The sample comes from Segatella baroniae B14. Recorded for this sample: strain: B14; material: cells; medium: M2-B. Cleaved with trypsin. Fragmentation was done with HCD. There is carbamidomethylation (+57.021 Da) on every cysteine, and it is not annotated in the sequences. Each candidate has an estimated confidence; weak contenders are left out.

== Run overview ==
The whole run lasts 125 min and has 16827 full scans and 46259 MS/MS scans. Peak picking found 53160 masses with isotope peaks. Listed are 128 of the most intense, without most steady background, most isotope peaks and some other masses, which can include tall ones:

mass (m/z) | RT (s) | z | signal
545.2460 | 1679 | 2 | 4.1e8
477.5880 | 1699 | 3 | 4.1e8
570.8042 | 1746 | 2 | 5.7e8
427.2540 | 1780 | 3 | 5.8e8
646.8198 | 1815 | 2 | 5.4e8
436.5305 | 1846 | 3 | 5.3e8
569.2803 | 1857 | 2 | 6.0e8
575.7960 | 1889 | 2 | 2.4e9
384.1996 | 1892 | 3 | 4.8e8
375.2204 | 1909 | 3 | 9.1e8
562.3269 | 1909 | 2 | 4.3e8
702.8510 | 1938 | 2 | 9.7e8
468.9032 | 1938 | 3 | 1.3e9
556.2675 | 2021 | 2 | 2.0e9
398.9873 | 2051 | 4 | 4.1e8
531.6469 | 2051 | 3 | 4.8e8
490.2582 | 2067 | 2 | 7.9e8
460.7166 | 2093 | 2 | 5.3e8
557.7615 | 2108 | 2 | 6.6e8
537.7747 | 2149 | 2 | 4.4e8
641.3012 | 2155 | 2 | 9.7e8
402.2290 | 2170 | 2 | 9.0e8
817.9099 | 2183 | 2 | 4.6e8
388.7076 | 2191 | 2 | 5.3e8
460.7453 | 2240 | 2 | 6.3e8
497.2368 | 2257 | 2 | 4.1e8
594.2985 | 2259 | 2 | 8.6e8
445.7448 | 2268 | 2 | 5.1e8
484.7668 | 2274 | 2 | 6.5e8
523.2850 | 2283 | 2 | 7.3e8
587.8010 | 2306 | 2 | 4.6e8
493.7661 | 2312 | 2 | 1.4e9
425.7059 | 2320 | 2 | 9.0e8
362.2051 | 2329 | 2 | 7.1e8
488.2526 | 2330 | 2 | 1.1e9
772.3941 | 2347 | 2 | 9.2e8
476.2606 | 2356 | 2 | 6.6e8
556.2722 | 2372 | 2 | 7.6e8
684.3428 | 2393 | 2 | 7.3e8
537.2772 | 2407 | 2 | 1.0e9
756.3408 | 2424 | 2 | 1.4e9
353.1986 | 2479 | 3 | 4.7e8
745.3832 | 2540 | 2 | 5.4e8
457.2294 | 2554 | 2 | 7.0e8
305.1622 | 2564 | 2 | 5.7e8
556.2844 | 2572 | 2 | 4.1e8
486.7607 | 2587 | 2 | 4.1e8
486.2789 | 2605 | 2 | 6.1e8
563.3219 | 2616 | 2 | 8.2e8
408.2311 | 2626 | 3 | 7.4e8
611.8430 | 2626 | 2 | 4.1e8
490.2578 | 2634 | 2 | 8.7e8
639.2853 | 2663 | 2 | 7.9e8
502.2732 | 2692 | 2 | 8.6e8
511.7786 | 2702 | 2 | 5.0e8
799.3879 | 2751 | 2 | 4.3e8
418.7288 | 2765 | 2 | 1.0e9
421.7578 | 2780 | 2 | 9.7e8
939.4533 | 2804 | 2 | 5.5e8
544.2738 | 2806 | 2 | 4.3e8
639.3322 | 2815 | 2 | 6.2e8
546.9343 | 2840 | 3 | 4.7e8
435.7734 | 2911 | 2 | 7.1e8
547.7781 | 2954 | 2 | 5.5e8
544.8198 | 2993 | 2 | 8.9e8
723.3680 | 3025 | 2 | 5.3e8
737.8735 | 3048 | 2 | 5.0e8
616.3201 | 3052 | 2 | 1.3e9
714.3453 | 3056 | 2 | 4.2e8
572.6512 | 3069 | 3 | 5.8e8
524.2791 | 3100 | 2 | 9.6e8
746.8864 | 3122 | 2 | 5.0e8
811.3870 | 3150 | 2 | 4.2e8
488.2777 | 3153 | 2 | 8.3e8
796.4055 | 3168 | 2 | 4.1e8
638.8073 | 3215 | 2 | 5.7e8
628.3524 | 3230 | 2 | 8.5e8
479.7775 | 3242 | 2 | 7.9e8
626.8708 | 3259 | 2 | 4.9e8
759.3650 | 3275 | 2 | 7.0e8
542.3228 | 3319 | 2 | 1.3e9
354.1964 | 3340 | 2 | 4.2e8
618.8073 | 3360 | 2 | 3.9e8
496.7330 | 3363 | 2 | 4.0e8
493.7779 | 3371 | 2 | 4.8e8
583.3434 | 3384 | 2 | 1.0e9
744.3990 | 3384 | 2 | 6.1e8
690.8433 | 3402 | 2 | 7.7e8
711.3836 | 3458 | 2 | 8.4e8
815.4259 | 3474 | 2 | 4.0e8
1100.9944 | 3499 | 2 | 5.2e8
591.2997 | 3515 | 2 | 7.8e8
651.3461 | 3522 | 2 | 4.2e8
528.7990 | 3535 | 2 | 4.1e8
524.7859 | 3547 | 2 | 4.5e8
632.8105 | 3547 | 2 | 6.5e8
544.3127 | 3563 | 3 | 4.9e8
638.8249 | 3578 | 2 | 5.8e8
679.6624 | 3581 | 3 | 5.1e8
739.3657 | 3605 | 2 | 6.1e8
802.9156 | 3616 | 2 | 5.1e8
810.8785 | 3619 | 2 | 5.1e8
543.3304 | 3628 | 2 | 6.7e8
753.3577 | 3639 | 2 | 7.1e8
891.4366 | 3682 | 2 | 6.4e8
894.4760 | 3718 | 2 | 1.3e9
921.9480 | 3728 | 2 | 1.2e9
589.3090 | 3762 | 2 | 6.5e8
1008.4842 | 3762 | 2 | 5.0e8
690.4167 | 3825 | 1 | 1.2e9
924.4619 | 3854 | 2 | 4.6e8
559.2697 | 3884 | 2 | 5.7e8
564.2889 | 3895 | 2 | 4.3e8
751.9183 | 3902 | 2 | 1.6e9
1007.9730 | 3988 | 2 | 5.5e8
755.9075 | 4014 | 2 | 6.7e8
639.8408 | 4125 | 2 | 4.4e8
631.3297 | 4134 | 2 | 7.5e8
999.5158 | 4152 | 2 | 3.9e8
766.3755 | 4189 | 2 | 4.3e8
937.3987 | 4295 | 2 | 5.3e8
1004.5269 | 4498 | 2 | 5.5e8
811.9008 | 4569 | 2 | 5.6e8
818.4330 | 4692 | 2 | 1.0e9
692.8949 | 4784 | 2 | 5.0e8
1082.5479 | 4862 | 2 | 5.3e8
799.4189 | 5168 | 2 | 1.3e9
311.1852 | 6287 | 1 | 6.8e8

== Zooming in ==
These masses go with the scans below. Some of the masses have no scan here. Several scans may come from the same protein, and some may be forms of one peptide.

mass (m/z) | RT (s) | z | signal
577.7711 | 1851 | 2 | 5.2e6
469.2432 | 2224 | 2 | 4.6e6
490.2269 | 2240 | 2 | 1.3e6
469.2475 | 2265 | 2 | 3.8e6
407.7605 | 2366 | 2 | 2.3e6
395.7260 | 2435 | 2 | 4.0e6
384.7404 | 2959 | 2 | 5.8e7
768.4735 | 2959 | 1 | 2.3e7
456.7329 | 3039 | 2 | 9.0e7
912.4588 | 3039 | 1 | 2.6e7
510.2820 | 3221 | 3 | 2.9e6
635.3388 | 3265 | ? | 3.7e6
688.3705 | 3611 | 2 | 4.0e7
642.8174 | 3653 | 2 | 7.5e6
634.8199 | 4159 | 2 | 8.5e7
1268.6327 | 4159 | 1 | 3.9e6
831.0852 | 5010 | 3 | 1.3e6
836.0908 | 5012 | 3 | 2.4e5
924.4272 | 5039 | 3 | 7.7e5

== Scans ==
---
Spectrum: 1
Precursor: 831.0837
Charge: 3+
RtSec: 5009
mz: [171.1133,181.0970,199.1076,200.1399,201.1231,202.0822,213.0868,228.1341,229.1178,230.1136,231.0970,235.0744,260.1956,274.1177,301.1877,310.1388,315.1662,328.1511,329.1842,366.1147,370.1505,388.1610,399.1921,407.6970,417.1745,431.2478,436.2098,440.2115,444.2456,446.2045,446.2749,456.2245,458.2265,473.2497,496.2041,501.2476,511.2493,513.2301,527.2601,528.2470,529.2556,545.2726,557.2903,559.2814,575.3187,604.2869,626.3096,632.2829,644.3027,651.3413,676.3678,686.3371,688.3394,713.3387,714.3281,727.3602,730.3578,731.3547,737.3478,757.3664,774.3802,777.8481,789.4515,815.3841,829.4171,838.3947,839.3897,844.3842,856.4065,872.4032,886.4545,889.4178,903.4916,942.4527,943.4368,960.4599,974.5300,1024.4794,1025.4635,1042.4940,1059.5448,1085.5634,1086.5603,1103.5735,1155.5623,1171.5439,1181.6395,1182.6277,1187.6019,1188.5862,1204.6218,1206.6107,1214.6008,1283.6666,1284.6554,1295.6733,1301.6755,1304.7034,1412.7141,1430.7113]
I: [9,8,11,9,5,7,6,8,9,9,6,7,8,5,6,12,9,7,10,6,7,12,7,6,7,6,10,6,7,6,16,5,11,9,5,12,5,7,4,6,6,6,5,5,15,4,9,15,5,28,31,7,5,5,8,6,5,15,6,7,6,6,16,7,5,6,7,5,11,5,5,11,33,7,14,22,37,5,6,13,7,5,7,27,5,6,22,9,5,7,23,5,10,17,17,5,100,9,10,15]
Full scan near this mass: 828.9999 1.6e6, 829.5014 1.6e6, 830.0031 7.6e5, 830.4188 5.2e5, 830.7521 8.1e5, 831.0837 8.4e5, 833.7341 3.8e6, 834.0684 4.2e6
Annotated peaks: 260.1956 y2 +IK | 446.2749 y3 +W | 575.3187 y4 +E | 676.3678 y5 +T | 789.4515 y6 +L | 903.4916 y7 +N | 974.5300 y8 +A | 1103.5735 y9 +E | 1204.6218 y10 +T | 1301.6755 y11 +P | 651.3413 y11++ | 1430.7113 y12 +E | 829.4171 y15++ +GAV | 274.1177 b2 +WS | 388.1610 b3 +N | 501.2476 b4 +I | 632.2829 b5 +M | 731.3547 b6 +V | 889.4178 b8 +TG | 960.4599 b9 +A | 1188.5862 b11 +VE | 886.4545 y7-NH3 | 1085.5634 y9-H2O | 1086.5603 y9-NH3 | 1187.6019 y10-NH3 | 1283.6666 y11-H2O | 1284.6554 y11-NH3 | 1412.7141 y12-H2O | 370.1505 b3-H2O | 713.3387 b6-H2O | 714.3281 b6-NH3 | 815.3841 b7-NH3 | 872.4032 b8-NH3 | 942.4527 b9-H2O | 943.4368 b9-NH3 | 1042.4940 b10-NH3 | 1171.5439 b11-NH3 | 473.2497 a4 | 604.2869 a5 | 171.1133 internal-AV | 181.0970 internal-PT-H2O | 199.1076 internal-PT | 200.1399 internal-NI-CO | 201.1231 internal-VT | 202.0822 internal-SN | 213.0868 internal-TE-H2O | 228.1341 internal-NI | 229.1178 internal-VE | 230.1136 internal-TGA | 231.0970 internal-TE | 310.1388 internal-EPT-H2O | 315.1662 internal-SNI | 328.1511 internal-EPT | 329.1842 internal-NLT | 417.1745 internal-TEW | 446.2045 internal-SNIM | 458.2265 internal-NLTE | 513.2301 internal-PTEAN | 626.3096 internal-PTEANL
Peptide: WSNIMVTGAVEPTEANLTEWIK at M+2
Conf.: 0.99
From: Keto-hydroxyglutarate-aldolase/keto-deoxy-phosphogluconate aldolase (PBR_1315, D8DWQ9, Segatella baroniae)

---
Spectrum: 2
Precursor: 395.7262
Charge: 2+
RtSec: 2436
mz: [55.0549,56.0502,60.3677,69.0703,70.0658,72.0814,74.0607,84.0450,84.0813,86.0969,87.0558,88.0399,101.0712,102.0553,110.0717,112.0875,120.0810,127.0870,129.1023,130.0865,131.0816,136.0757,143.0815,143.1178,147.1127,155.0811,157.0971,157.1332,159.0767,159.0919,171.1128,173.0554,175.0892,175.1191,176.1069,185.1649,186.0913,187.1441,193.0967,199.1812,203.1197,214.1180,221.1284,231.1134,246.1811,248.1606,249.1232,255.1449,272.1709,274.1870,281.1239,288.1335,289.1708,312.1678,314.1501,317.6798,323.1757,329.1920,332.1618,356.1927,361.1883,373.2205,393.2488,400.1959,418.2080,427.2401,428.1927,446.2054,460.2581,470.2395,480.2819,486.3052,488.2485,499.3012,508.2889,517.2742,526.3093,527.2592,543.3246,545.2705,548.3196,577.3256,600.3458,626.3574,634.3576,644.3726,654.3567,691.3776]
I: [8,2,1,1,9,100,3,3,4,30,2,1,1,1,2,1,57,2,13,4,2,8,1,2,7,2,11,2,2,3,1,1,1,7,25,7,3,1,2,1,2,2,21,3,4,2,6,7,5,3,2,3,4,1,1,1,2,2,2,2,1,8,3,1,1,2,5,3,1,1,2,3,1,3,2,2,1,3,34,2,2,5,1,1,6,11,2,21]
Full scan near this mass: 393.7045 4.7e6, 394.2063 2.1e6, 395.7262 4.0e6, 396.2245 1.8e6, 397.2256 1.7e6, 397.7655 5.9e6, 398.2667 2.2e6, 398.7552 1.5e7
Annotated peaks: 147.1127 y1 +K | 246.1811 y2 +V | 393.2488 y3 +F | 480.2819 y4 +S | 289.1708 y5++ +P | 634.3576 y6 +G | 317.6798 y6++ | 691.3776 y7 +G | 157.0971 b2 +VG | 214.1180 b3 +G | 545.2705 b6 +PSF | 130.0865 y1-NH3 | 527.2592 b6-H2O | 129.1023 a2 | 517.2742 a6 | 127.0870 internal-GP-CO | 155.0811 internal-GP | 314.1501 internal-PSF-H2O | 332.1618 internal-PSF | 70.0658 immonium P | 72.0814 immonium V | 84.0813 immonium K-NH3 | 120.0810 immonium F
Peptide: VGGPSFVK
Conf.: 0.99
From: Keto-hydroxyglutarate-aldolase/keto-deoxy-phosphogluconate aldolase (PBR_1315, D8DWQ9, Segatella baroniae)

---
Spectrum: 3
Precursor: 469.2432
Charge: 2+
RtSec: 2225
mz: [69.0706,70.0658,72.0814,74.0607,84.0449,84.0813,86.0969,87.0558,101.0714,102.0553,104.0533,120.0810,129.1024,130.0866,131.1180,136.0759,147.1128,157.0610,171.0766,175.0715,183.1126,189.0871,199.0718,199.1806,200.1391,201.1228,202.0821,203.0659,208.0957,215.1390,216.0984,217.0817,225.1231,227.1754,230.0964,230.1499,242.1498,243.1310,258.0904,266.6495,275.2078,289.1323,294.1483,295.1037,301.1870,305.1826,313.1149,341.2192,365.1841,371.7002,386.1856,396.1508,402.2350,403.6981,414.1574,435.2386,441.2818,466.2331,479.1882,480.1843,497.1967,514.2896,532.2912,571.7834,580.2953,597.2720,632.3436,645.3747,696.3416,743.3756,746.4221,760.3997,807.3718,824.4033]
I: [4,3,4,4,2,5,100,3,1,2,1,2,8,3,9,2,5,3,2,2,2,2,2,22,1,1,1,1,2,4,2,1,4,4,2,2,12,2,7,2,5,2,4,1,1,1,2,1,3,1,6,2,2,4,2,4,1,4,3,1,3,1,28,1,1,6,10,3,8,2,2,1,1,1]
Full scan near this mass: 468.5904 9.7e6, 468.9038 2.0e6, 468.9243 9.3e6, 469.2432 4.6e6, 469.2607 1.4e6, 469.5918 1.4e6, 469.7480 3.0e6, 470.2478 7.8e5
Annotated peaks: 147.1128 y1 +K | 294.1483 y2 +M[Oxidation] | 365.1841 y3 +A | 466.2331 y4 +T | 597.2720 y5 +M | 696.3416 y6 +V | 824.4033 y7 +Q | 242.1498 b2 +IQ | 341.2192 b3 +V | 129.1024 y1-H2O | 130.0866 y1-NH3 | 230.1499 y2-CH4SO | 301.1870 y3-CH4SO | 402.2350 y4-CH4SO | 632.3436 y6-CH4SO | 760.3997 y7-CH4SO | 807.3718 y7-NH3 | 403.6981 y7-H2O++ | 225.1231 b2-NH3 | 72.0814 immonium V | 74.0607 immonium T | 84.0449 immonium Q-NH3 | 84.0813 immonium K-NH3 | 86.0969 immonium L/I | 101.0714 immonium Q | 104.0533 immonium M
Peptide: IQVMTAM[Oxidation]K
Conf.: 0.99
From: Keto-hydroxyglutarate-aldolase/keto-deoxy-phosphogluconate aldolase (PBR_1315, D8DWQ9, Segatella baroniae)
Probable co-eluting peptide: LIESNTTIPCKK, charge 3, m/z 468.59; its peaks: 227.1754 b2 | 275.2078 y2 | 435.2386 y3 | 532.2912 y4 | 645.3747 y5 | 746.4221 y6

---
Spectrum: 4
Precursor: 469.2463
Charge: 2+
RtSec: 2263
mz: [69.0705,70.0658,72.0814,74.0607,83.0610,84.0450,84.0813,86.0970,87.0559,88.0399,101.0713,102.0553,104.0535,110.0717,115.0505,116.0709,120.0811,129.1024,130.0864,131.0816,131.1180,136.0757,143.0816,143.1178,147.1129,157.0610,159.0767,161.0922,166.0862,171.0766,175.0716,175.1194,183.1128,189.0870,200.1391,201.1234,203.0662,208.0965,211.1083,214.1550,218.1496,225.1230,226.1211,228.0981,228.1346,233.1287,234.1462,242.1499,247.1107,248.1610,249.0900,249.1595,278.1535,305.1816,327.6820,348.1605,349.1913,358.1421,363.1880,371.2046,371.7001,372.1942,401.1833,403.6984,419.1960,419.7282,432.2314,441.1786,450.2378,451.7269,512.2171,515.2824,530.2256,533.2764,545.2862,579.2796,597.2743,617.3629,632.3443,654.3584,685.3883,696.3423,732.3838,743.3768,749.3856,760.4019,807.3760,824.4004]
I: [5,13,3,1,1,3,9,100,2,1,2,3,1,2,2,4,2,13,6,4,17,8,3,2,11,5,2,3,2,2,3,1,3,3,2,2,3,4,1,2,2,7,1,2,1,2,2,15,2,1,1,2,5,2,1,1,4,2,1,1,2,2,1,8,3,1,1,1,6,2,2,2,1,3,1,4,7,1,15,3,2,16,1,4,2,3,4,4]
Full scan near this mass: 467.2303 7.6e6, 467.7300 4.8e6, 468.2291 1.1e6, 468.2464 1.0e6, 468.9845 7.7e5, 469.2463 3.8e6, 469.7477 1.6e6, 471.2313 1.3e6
Same precursor as scan 3. A modification may sit on another residue here, which would move the fragments between the two sites. Recurring here: that scan's b2, y1, y5, y6 and y7.
Annotated peaks: 147.1129 y1 +K | 278.1535 y2 +M | 349.1913 y3 +A | 450.2378 y4 +T | 597.2743 y5 +M[Oxidation] | 696.3423 y6 +V | 824.4004 y7 +Q | 242.1499 b2 +IQ | 129.1024 y1-H2O | 130.0864 y1-NH3 | 432.2314 y4-H2O | 533.2764 y5-CH4SO | 632.3443 y6-CH4SO | 760.4019 y7-CH4SO | 807.3760 y7-NH3 | 403.6984 y7-H2O++ | 225.1230 b2-NH3 | 214.1550 a2 | 200.1391 internal-QV-CO | 228.1346 internal-QV | 247.1107 internal-VM[Oxidation] | 249.0900 internal-M[Oxidation]T | 348.1605 internal-VM[Oxidation]T | 419.1960 internal-VM[Oxidation]TA | 72.0814 immonium V | 74.0607 immonium T | 84.0450 immonium Q-NH3 | 84.0813 immonium K-NH3 | 86.0970 immonium L/I | 101.0713 immonium Q | 104.0535 immonium M
Peptide: IQVM[Oxidation]TAMK
Conf.: 0.99
From: Keto-hydroxyglutarate-aldolase/keto-deoxy-phosphogluconate aldolase (PBR_1315, D8DWQ9, Segatella baroniae)

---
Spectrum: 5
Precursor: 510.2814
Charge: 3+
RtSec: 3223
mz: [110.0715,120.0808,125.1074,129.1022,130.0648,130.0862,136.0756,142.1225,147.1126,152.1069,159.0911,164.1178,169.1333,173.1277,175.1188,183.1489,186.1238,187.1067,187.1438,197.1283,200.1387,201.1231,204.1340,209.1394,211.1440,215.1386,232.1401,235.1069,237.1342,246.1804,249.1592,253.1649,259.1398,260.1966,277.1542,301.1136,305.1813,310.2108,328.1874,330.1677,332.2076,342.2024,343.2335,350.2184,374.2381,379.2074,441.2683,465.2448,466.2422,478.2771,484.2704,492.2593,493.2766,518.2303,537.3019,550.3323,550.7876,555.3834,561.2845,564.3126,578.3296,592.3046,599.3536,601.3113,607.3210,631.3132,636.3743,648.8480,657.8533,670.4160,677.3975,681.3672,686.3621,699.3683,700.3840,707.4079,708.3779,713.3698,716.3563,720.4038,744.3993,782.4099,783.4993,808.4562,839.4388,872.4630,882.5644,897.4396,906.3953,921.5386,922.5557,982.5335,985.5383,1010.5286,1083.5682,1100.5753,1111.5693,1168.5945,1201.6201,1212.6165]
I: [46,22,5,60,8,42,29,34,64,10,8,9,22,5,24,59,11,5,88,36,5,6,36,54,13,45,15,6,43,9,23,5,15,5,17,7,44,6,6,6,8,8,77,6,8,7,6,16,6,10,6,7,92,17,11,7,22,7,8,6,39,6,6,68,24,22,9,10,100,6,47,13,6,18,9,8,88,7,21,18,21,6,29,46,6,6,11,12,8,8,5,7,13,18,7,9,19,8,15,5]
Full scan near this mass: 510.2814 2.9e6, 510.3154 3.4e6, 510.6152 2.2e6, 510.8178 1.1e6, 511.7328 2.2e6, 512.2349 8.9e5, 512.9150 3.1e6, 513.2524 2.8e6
Annotated peaks: 147.1126 y1 +K | 204.1340 y2 +G | 305.1813 y3 +T | 716.3563 y7 | 872.4630 y8 +R | 985.5383 y9 +L | 493.2766 y9++ | 1100.5753 y10 +D | 550.7876 y10++ | 1201.6201 y11 +T | 601.3113 y11++ | 657.8533 y12++ +L | 708.3779 y13++ +T | 215.1386 b2 +IT | 129.1022 y1-H2O | 130.0862 y1-NH3 | 186.1238 y2-H2O | 187.1067 y2-NH3 | 484.2704 y9-H2O++ | 592.3046 y11-H2O++ | 648.8480 y12-H2O++ | 699.3683 y13-H2O++ | 197.1283 b2-H2O | 310.2108 b3-H2O | 187.1438 a2 | 330.1677 internal-LTD
Peptide: ITLTDLRPNAETGK
Conf.: 0.99
From: DNA gyrase subunit B (gyrB, D8DUA6, Segatella baroniae)
Probable co-eluting peptide: HVIDLVPVK, charge 2, m/z 510.31; its peaks: 237.1342 b2 | 246.1804 y2 | 343.2335 y3 | 350.2184 b3 | 465.2448 b4 | 555.3834 y5 | 578.3296 b5 | 670.4160 y6 | 677.3975 b6 | 783.4993 y7 | 882.5644 y8

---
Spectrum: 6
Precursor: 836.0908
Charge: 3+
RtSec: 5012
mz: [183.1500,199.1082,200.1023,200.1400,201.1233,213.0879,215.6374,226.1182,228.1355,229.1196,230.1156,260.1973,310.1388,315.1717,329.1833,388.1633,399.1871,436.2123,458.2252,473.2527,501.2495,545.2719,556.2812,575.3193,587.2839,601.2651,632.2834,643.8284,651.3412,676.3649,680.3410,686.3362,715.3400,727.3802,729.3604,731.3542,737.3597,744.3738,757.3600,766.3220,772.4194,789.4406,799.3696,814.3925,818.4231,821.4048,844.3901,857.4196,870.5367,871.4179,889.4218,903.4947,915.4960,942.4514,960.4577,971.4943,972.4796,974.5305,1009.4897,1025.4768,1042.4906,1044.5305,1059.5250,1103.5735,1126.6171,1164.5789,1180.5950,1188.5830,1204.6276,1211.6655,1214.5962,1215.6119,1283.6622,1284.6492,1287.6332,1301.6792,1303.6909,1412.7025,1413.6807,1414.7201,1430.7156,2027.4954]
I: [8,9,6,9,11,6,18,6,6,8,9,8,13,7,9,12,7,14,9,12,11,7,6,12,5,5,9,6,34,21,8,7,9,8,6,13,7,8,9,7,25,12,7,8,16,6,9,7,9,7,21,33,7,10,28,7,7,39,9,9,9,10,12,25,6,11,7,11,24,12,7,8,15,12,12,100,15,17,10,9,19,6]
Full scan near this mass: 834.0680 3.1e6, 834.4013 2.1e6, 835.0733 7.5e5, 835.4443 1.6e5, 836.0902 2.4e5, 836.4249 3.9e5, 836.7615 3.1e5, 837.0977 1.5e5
Annotated peaks: 260.1973 y2 +IK | 575.3193 y4 +EW | 676.3649 y5 +T | 789.4406 y6 +L | 903.4947 y7 +N | 974.5305 y8 +A | 1103.5735 y9 +E | 1204.6276 y10 +T | 1301.6792 y11 +P | 651.3412 y11++ | 1430.7156 y12 +E | 388.1633 b3 +WSN | 501.2495 b4 +I | 772.4194 y6-NH3 | 1283.6622 y11-H2O | 1284.6492 y11-NH3 | 1412.7025 y12-H2O | 1413.6807 y12-NH3 | 473.2527 a4 | 199.1082 internal-PT | 200.1400 internal-NI-CO | 201.1233 internal-VT | 228.1355 internal-NI | 229.1196 internal-VE | 230.1156 internal-TGA | 329.1833 internal-NLT | 399.1871 internal-PTEA | 458.2252 internal-NLTE
Peptide: WSNIM[Oxidation]VTGAVEPTEANLTEWIK at M+1
Conf.: 0.85
Next best: something unlisted, probability 0.15
From: Keto-hydroxyglutarate-aldolase/keto-deoxy-phosphogluconate aldolase (PBR_1315, D8DWQ9, Segatella baroniae)

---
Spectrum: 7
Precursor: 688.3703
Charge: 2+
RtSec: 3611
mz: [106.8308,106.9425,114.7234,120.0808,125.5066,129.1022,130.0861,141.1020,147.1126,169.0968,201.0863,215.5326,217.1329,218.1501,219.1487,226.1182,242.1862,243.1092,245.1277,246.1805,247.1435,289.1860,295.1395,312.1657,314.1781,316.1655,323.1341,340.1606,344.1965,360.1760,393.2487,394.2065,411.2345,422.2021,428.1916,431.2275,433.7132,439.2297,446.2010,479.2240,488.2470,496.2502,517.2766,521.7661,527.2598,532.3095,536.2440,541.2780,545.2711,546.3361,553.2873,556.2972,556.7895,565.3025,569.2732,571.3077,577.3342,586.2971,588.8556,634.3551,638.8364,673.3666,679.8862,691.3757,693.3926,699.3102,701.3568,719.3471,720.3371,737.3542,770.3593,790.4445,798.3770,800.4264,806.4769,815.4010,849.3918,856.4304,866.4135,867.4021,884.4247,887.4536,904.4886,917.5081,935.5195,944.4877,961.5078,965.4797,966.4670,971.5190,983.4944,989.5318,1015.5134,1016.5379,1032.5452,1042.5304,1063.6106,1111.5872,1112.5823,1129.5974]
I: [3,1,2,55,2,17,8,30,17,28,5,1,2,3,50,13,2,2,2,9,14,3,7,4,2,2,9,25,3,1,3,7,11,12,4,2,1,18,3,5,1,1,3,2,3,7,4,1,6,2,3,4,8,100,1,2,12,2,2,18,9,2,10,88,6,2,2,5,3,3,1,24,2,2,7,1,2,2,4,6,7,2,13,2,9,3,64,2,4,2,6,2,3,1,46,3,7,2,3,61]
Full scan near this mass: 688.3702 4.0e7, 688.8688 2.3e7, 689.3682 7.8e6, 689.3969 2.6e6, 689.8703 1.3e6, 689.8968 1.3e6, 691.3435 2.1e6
Relative to scan 2, the neutral mass is about 585.29 Da heavier. The peaks in common include scan 2's y1, y2, y3, y6 and y7.
Annotated peaks: 147.1126 y1 +K | 246.1805 y2 +V | 393.2487 y3 +F | 577.3342 y5 +PS | 634.3551 y6 +G | 691.3757 y7 +G | 790.4445 y8 +V | 904.4886 y9 +N | 961.5078 y10 +G | 1032.5452 y11 +A | 1129.5974 y12 +P | 565.3025 y12++ | 638.8364 y13++ +F | 247.1435 b2 +VF | 344.1965 b3 +P | 586.2971 b6 +AGN | 983.4944 b11 | 129.1022 y1-H2O | 130.0861 y1-NH3 | 673.3666 y7-H2O | 887.4536 y9-NH3 | 944.4877 y10-NH3 | 1015.5134 y11-NH3 | 1111.5872 y12-H2O | 556.2972 y12-H2O++ | 556.7895 y12-NH3++ | 569.2732 b6-NH3 | 965.4797 b11-H2O | 966.4670 b11-NH3 | 219.1487 a2 | 141.1020 internal-PA-CO | 169.0968 internal-PA | 217.1329 internal-FP-CO | 226.1182 internal-PAG | 243.1092 internal-AGN | 245.1277 internal-FP | 316.1655 internal-FPA | 340.1606 internal-PAGN | 431.2275 internal-PSFV | 439.2297 internal-PAGNV | 496.2502 internal-PAGNVG | 120.0808 immonium F | 1112.5823 y12-H2O 13C
Peptide: VFPAGNVGGPSFVK
Conf.: 0.99
From: Keto-hydroxyglutarate-aldolase/keto-deoxy-phosphogluconate aldolase (PBR_1315, D8DWQ9, Segatella baroniae)

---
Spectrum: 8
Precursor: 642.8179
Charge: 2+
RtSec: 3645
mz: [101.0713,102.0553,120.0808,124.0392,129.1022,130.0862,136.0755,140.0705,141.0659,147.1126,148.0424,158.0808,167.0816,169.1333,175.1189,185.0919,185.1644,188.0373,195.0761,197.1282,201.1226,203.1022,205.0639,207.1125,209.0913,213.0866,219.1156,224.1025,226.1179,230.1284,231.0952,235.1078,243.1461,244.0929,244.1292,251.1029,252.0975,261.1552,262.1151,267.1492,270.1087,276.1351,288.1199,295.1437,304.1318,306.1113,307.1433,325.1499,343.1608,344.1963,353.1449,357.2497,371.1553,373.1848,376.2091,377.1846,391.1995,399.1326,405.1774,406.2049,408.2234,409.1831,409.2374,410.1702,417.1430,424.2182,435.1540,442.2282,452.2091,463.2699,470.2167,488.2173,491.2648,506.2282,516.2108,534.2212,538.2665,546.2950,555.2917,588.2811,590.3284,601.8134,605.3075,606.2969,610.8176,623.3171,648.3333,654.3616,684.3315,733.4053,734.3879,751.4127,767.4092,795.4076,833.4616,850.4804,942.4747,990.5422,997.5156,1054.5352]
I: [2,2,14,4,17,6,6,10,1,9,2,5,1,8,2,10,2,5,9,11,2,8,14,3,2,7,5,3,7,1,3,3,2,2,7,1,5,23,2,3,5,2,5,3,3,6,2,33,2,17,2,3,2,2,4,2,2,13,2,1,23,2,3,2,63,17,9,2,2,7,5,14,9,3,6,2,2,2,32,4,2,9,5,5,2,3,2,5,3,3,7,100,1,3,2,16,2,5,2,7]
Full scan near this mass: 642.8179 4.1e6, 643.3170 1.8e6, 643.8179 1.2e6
Annotated peaks: 147.1126 y1 +K | 261.1552 y2 +N | 408.2234 y3 +F | 555.2917 y4 +F | 654.3616 y5 +V | 751.4127 y6 +P | 376.2091 y6++ | 850.4804 y7 +V | 997.5156 y8 +M[Oxidation] | 1054.5352 y9 +G | 231.0952 b2 +ET | 288.1199 b3 +G | 435.1540 b4 +M[Oxidation] | 534.2212 b5 +V | 129.1022 y1-H2O | 130.0862 y1-NH3 | 243.1461 y2-H2O | 244.1292 y2-NH3 | 391.1995 y3-NH3 | 538.2665 y4-NH3 | 734.3879 y6-NH3 | 833.4616 y7-NH3 | 990.5422 y9-CH4SO | 213.0866 b2-H2O | 270.1087 b3-H2O | 371.1553 b4-CH4SO | 417.1430 b4-H2O | 516.2108 b5-H2O | 102.0553 a1 | 203.1022 a2 | 506.2282 a5 | 610.8176 prec-CH4SO++ | 169.1333 internal-VP-CO | 197.1282 internal-VP | 205.0639 internal-GM[Oxidation] | 267.1492 internal-FF-CO | 295.1437 internal-FF | 304.1318 internal-GM[Oxidation]V | 306.1113 internal-TGM[Oxidation] | 344.1963 internal-PVF | 405.1774 internal-TGM[Oxidation]V | 409.1831 internal-FFN | 491.2648 internal-PVFF | 605.3075 internal-PVFFN | 120.0808 immonium F
Peptide: ETGM[Oxidation]VPVFFNK
Conf.: 0.99
From: Keto-hydroxyglutarate-aldolase/keto-deoxy-phosphogluconate aldolase (PBR_1315, D8DWQ9, Segatella baroniae)

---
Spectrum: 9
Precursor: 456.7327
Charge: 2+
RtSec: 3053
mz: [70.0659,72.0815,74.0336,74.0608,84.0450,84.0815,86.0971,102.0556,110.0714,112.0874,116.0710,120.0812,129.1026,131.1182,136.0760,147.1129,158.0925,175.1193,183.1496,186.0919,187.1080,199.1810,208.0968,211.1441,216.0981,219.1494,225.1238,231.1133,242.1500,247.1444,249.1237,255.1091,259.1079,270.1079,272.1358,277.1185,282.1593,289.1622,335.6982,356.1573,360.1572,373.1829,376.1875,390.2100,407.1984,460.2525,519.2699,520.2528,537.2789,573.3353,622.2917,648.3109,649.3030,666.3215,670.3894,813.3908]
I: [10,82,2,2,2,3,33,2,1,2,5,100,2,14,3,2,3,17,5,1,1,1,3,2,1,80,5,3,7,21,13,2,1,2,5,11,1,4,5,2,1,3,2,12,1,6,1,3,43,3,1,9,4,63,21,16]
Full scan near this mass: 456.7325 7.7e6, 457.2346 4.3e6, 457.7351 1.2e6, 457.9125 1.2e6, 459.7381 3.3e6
Annotated peaks: 175.1193 y1 +R | 289.1622 y2 +N | 390.2100 y3 +T | 537.2789 y4 +F | 666.3215 y5 +E | 813.3908 y6 +F | 407.1984 y6++ | 247.1444 b2 +VF | 376.1875 b3 +E | 158.0925 y1-NH3 | 272.1358 y2-NH3 | 373.1829 y3-NH3 | 519.2699 y4-H2O | 520.2528 y4-NH3 | 648.3109 y5-H2O | 219.1494 a2 | 216.0981 internal-TN | 231.1133 internal-FT-H2O | 249.1237 internal-FT | 259.1079 internal-FE-H2O | 277.1185 internal-FE | 72.0815 immonium V | 74.0608 immonium T | 84.0450 immonium E-H2O | 102.0556 immonium E | 112.0874 immonium R-NH3 | 120.0812 immonium F
Peptide: VFEFTNR
Conf.: 0.99
From: Keto-hydroxyglutarate-aldolase/keto-deoxy-phosphogluconate aldolase (PBR_1315, D8DWQ9, Segatella baroniae)

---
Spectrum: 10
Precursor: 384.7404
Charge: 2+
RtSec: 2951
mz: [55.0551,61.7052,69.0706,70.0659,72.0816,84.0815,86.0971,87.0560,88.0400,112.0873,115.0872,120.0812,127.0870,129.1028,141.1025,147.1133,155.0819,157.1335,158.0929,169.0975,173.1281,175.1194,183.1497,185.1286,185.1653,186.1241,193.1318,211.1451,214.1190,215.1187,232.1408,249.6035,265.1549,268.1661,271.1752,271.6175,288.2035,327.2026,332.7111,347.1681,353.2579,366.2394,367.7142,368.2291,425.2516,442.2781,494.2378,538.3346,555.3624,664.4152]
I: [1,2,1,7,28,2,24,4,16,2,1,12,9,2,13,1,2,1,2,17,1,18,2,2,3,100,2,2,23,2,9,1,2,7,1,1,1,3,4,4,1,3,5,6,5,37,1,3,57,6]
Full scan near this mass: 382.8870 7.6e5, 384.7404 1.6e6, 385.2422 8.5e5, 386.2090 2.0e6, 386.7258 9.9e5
Annotated peaks: 175.1194 y1 +R | 288.2035 y2 +L | 442.2781 y4 +GP | 555.3624 y5 +L | 214.1190 b2 +NV | 327.2026 b3 +L | 158.0929 y1-NH3 | 271.1752 y2-NH3 | 368.2291 y3-NH3 | 425.2516 y4-NH3 | 538.3346 y5-NH3 | 87.0560 a1 | 186.1241 a2 | 127.0870 internal-GP-CO | 155.0819 internal-GP | 183.1497 internal-PL-CO | 211.1451 internal-PL | 268.1661 internal-LGP | 70.0659 immonium P | 72.0816 immonium V | 86.0971 immonium L/I | 112.0873 immonium R-NH3
Peptide: NVLGPLR
Conf.: 0.95
From: Keto-hydroxyglutarate-aldolase/keto-deoxy-phosphogluconate aldolase (PBR_1315, D8DWQ9, Segatella baroniae)

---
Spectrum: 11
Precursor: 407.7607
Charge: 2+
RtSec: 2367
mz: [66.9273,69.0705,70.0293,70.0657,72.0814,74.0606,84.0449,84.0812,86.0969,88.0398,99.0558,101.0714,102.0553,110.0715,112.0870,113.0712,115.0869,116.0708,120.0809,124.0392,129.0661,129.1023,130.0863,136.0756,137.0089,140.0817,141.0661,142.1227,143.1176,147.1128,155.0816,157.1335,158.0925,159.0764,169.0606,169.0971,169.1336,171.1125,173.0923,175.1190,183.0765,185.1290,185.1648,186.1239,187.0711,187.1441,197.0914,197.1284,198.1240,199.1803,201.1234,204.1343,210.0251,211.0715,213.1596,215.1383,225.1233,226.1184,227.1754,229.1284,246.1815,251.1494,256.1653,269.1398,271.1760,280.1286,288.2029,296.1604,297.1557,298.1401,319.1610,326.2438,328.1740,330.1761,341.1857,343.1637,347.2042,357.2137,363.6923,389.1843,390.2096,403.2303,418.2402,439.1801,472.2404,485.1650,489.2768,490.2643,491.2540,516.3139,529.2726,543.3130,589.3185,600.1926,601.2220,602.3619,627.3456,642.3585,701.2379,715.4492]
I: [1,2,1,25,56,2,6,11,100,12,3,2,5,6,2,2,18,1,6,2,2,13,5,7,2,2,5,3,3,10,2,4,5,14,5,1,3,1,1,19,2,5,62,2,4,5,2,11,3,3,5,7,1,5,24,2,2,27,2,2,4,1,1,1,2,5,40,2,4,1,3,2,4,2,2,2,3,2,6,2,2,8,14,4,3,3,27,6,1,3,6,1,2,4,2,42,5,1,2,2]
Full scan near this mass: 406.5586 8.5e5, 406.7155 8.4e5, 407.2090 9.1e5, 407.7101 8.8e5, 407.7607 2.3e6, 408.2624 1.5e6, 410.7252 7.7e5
Annotated peaks: 175.1190 y1 +R | 347.2042 y3 +TA | 418.2402 y4 +A | 489.2768 y5 +A | 602.3619 y6 +L | 715.4492 y7 +I | 213.1596 b2 +VI | 326.2438 b3 +L | 158.0925 y1-NH3 | 229.1284 y2-NH3 | 330.1761 y3-NH3 | 185.1648 a2 | 155.0816 internal-AT-H2O | 157.1335 internal-LA-CO | 173.0923 internal-AT | 185.1290 internal-LA | 199.1803 internal-IL-CO | 227.1754 internal-IL | 256.1653 internal-LAA | 357.2137 internal-LAAT | 72.0814 immonium V | 74.0606 immonium T | 86.0969 immonium L/I | 112.0870 immonium R-NH3
Peptide: VILAATAR
Conf.: 0.99
From: DNA gyrase subunit B (gyrB, D8DUA6, Segatella baroniae)

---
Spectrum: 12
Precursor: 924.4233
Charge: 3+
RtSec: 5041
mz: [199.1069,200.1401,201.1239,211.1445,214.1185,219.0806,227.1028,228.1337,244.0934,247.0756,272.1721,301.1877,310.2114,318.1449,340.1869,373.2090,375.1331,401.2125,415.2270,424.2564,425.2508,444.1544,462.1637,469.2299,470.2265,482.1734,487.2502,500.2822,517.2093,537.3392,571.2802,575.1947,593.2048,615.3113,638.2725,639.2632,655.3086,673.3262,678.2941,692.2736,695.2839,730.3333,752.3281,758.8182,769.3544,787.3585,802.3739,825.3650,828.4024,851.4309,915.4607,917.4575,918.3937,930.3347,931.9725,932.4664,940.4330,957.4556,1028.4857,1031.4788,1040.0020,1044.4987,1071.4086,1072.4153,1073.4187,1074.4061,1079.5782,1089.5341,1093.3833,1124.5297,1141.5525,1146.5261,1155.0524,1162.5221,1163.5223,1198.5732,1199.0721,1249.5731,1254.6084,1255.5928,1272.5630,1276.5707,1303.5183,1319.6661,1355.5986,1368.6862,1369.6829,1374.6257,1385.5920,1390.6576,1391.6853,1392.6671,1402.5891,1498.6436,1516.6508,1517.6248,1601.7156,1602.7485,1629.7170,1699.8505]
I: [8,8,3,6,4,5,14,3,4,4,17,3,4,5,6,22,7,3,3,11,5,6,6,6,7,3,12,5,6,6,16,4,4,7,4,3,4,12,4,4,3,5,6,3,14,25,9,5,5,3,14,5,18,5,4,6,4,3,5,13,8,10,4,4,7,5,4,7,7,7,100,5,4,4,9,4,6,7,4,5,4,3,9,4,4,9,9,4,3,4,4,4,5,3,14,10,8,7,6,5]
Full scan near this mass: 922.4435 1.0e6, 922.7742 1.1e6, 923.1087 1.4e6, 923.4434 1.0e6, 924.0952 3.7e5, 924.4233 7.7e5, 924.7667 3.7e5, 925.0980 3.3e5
Annotated peaks: 272.1721 y2 +PR | 401.2125 y3 +E | 500.2822 y4 +V | 615.3113 y5 +D | 730.3333 y6 +D | 787.3585 y7 +G | 918.3937 y8 +M | 1031.4788 y9 +L | 1162.5221 y10 +M | 1249.5731 y11 +S | 228.1337 b2 +QV | 828.4024 b8 | 957.4556 b9 +E | 1028.4857 b10 +A | 1272.5630 b12 +DE | 769.3544 y7-H2O | 424.2564 b4-H2O | 940.4330 b9-NH3 | 1355.5986 b13-H2O | 200.1401 a2 | 301.1877 a3 | 1163.5223 y10 13C
Peptide: QVTIEDAAEADETFSMLMGDDVEPR at M+2
Conf.: 0.90
From: DNA gyrase subunit B (gyrB, D8DUA6, Segatella baroniae)

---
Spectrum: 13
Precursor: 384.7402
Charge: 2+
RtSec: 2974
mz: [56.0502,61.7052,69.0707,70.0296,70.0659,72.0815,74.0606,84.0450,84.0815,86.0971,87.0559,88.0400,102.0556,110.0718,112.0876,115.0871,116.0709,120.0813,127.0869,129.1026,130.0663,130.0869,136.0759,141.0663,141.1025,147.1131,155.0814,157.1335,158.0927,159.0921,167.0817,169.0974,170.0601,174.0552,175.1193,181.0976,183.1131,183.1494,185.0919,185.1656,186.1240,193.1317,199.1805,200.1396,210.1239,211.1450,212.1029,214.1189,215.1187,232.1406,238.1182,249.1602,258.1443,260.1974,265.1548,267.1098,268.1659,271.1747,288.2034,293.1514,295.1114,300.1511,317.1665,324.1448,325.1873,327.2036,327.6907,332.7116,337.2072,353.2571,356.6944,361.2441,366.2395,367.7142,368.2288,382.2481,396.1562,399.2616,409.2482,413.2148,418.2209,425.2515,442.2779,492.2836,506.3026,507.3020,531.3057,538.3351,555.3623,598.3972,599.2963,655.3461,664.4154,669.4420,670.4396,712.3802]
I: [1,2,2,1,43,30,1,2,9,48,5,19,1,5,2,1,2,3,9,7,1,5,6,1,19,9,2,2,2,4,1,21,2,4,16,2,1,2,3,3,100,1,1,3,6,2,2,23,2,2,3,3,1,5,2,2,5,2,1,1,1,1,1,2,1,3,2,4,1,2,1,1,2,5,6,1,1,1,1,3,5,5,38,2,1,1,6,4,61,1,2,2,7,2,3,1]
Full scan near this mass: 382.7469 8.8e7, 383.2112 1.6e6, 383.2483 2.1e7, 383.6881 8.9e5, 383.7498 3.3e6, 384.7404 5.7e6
Same precursor as scan 10 and at about the same time. Recurring here: scan 10's b2, b3, y1, y2, y4 and y5.
Annotated peaks: 175.1193 y1 +R | 288.2034 y2 +L | 442.2779 y4 +GP | 555.3623 y5 +L | 214.1189 b2 +NV | 327.2036 b3 +L | 158.0927 y1-NH3 | 271.1747 y2-NH3 | 368.2288 y3-NH3 | 425.2515 y4-NH3 | 538.3351 y5-NH3 | 87.0559 a1 | 186.1240 a2 | 127.0869 internal-GP-CO | 155.0814 internal-GP | 183.1494 internal-PL-CO | 211.1450 internal-PL | 268.1659 internal-LGP | 70.0659 immonium P | 72.0815 immonium V | 86.0971 immonium L/I | 112.0876 immonium R-NH3
Peptide: NVLGPLR
Conf.: 0.80
Next best: something unlisted, probability 0.20
From: Keto-hydroxyglutarate-aldolase/keto-deoxy-phosphogluconate aldolase (PBR_1315, D8DWQ9, Segatella baroniae), if the peptide is right

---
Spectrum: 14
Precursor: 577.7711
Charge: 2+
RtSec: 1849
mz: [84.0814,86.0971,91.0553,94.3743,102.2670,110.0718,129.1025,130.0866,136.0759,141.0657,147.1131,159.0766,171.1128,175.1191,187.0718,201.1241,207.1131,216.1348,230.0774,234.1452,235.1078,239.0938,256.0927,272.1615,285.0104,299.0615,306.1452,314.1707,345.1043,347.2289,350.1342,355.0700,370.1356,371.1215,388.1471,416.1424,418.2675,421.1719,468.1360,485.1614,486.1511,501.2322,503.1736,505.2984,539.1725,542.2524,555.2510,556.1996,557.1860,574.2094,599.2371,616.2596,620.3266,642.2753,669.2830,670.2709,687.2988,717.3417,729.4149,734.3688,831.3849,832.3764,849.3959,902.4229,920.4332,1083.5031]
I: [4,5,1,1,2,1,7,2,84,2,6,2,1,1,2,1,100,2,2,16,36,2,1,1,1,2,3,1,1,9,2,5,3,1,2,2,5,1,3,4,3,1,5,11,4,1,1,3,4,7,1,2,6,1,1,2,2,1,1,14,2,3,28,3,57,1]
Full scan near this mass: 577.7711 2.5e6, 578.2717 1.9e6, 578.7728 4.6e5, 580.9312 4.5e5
Annotated peaks: 147.1131 y1 +K | 234.1452 y2 +S | 347.2289 y3 +I | 418.2675 y4 +A | 505.2984 y5 +S | 620.3266 y6 +D | 734.3688 y7 +N | 849.3959 y8 +D | 920.4332 y9 +A | 1083.5031 y10 +Y | 542.2524 y10++ | 235.1078 b2 +AY | 306.1452 b3 +A | 421.1719 b4 +D | 129.1025 y1-H2O | 130.0866 y1-NH3 | 216.1348 y2-H2O | 717.3417 y7-NH3 | 831.3849 y8-H2O | 832.3764 y8-NH3 | 902.4229 y9-H2O | 207.1131 a2 | 141.0657 internal-SA-H2O | 159.0766 internal-SA | 187.0718 internal-AD | 201.1241 internal-IS | 230.0774 internal-DN | 272.1615 internal-SAI | 345.1043 internal-DND | 350.1342 internal-YAD | 388.1471 internal-NDSA | 416.1424 internal-ADND | 84.0814 immonium K-NH3 | 86.0971 immonium L/I | 136.0759 immonium Y
Peptide: AYADNDSAISK
Conf.: 0.99
From: DNA gyrase subunit B (gyrB, D8DUA6, Segatella baroniae)

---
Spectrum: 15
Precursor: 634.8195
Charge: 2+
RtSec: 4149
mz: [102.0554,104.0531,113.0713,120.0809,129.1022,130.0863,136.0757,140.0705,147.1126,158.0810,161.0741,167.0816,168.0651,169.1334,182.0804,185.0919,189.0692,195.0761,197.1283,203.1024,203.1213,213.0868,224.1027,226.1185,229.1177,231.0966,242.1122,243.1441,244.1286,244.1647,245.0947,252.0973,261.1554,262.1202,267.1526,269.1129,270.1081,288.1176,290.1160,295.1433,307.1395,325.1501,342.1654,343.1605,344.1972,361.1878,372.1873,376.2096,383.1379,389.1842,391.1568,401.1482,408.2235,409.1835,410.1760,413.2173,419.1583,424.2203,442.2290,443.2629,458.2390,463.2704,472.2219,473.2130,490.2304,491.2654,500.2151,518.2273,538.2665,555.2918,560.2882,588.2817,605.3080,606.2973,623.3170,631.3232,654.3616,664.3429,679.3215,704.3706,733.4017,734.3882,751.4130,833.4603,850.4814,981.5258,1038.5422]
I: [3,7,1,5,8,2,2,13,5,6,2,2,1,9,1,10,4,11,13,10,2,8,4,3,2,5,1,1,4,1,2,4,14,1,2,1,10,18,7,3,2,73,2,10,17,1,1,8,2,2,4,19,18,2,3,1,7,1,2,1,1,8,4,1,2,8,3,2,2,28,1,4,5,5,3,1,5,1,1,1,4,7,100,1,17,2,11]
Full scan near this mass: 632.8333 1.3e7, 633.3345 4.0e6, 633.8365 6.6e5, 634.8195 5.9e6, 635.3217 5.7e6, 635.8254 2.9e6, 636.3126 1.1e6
Relative to scan 8, the neutral mass is about 16.00 Da lighter. Shared peaks include that scan's y1, y2, y3, y4, y5, y6, y6++ and y7. Moved by the same mass: scan 8's b4 to 419.1583, b5 to 518.2273, y8 to 981.5258, y9 to 1038.5422.
Annotated peaks: 147.1126 y1 +K | 261.1554 y2 +N | 408.2235 y3 +F | 555.2918 y4 +F | 654.3616 y5 +V | 751.4130 y6 +P | 376.2096 y6++ | 850.4814 y7 +V | 981.5258 y8 +M | 491.2654 y8++ | 1038.5422 y9 +G | 231.0966 b2 +ET | 288.1176 b3 +G | 419.1583 b4 +M | 518.2273 b5 +V | 129.1022 y1-H2O | 130.0863 y1-NH3 | 243.1441 y2-H2O | 244.1286 y2-NH3 | 538.2665 y4-NH3 | 734.3882 y6-NH3 | 833.4603 y7-NH3 | 213.0868 b2-H2O | 270.1081 b3-H2O | 401.1482 b4-H2O | 500.2151 b5-H2O | 102.0554 a1 | 203.1024 a2 | 490.2304 a5 | 161.0741 internal-GM-CO | 169.1334 internal-VP-CO | 189.0692 internal-GM | 197.1283 internal-VP | 262.1202 internal-FN | 290.1160 internal-TGM | 295.1433 internal-FF | 344.1972 internal-PVF | 389.1842 internal-TGMV | 409.1835 internal-FFN | 443.2629 internal-VPVF | 605.3080 internal-PVFFN | 104.0531 immonium M | 120.0809 immonium F
Peptide: ETGMVPVFFNK
Conf.: 0.99
From: Keto-hydroxyglutarate-aldolase/keto-deoxy-phosphogluconate aldolase (PBR_1315, D8DWQ9, Segatella baroniae)

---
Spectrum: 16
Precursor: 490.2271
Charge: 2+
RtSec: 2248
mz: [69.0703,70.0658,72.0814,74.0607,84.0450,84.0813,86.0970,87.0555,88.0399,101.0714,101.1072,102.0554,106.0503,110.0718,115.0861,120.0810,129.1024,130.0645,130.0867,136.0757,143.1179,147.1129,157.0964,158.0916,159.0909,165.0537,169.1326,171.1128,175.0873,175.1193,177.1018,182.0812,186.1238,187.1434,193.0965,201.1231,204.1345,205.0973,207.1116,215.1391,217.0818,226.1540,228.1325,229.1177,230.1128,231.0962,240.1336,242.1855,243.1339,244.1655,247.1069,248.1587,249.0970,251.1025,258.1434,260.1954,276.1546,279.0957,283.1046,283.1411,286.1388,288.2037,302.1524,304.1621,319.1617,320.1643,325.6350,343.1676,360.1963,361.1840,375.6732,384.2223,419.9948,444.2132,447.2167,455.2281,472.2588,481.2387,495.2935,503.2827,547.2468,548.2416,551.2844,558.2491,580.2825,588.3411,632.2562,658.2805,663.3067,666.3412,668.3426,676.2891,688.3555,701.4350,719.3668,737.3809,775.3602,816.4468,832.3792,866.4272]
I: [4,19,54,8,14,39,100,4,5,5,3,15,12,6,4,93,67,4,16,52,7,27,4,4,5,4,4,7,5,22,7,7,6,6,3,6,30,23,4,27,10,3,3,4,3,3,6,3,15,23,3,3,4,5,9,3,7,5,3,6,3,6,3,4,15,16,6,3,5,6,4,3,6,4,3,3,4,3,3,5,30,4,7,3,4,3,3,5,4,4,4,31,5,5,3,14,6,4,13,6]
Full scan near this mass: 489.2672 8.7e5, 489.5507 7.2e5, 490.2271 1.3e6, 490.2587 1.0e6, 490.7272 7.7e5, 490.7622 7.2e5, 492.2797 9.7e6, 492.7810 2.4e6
Annotated peaks: 175.1193 y1 +R | 361.1840 y3 +AD | 547.2468 y5 +GE | 676.2891 y6 +E | 775.3602 y7 +V | 832.3792 y8 +G | 205.0973 b2 +FG | 304.1621 b3 +V | 158.0916 y1-NH3 | 658.2805 y6-H2O | 177.1018 a2 | 286.1388 internal-GVE | 72.0814 immonium V | 84.0450 immonium E-H2O | 88.0399 immonium D | 102.0554 immonium E | 120.0810 immonium F
Peptide: FGVEGEADR
Conf.: 0.99
From: DNA gyrase subunit B (gyrB, D8DUA6, Segatella baroniae)

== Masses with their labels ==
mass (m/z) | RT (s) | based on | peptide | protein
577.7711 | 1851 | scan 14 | AYADNDSAISK | gyrB
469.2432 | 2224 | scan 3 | IQVMTAM[Oxidation]K | Keto-hydroxyglutarate-aldolase/keto-deoxy-phosphogluconate aldolase (D8DWQ9)
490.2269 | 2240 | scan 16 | FGVEGEADR | gyrB
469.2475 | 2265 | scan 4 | IQVM[Oxidation]TAMK | Keto-hydroxyglutarate-aldolase/keto-deoxy-phosphogluconate aldolase (D8DWQ9)
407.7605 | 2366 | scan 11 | VILAATAR | gyrB
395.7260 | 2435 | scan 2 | VGGPSFVK | Keto-hydroxyglutarate-aldolase/keto-deoxy-phosphogluconate aldolase (D8DWQ9)
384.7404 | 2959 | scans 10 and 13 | NVLGPLR | Keto-hydroxyglutarate-aldolase/keto-deoxy-phosphogluconate aldolase (D8DWQ9)
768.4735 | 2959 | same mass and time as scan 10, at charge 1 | NVLGPLR | Keto-hydroxyglutarate-aldolase/keto-deoxy-phosphogluconate aldolase (D8DWQ9)
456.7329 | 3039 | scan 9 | VFEFTNR | Keto-hydroxyglutarate-aldolase/keto-deoxy-phosphogluconate aldolase (D8DWQ9)
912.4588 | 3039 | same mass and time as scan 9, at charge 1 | VFEFTNR | Keto-hydroxyglutarate-aldolase/keto-deoxy-phosphogluconate aldolase (D8DWQ9)
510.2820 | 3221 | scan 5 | ITLTDLRPNAETGK | gyrB
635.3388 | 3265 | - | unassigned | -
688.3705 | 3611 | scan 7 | VFPAGNVGGPSFVK | Keto-hydroxyglutarate-aldolase/keto-deoxy-phosphogluconate aldolase (D8DWQ9)
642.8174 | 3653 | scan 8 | ETGM[Oxidation]VPVFFNK | Keto-hydroxyglutarate-aldolase/keto-deoxy-phosphogluconate aldolase (D8DWQ9)
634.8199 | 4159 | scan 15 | ETGMVPVFFNK | Keto-hydroxyglutarate-aldolase/keto-deoxy-phosphogluconate aldolase (D8DWQ9)
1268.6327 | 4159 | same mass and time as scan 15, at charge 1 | ETGMVPVFFNK | Keto-hydroxyglutarate-aldolase/keto-deoxy-phosphogluconate aldolase (D8DWQ9)
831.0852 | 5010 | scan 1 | WSNIMVTGAVEPTEANLTEWIK at M+2 | Keto-hydroxyglutarate-aldolase/keto-deoxy-phosphogluconate aldolase (D8DWQ9)
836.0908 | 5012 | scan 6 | WSNIM[Oxidation]VTGAVEPTEANLTEWIK at M+1 | Keto-hydroxyglutarate-aldolase/keto-deoxy-phosphogluconate aldolase (D8DWQ9)
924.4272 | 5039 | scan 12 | QVTIEDAAEADETFSMLMGDDVEPR at M+2 | gyrB

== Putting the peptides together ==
- Scans 1, 2, 3, 4, 6, 7, 8, 9, 10 and 15: 7 peptides of Keto-hydroxyglutarate-aldolase/keto-deoxy-phosphogluconate aldolase (PBR_1315, D8DWQ9, Segatella baroniae). These scans cover residues 7-25, 44-50 and 139-181 of its 223 residues. Scan 13 may belong here too.
- Scans 5, 11, 12, 14 and 16: 5 peptides of DNA gyrase subunit B (gyrB, D8DUA6, Segatella baroniae). These scans cover residues 207-220, 305-315, 389-396, 492-500 and 619-643 of its 658 residues.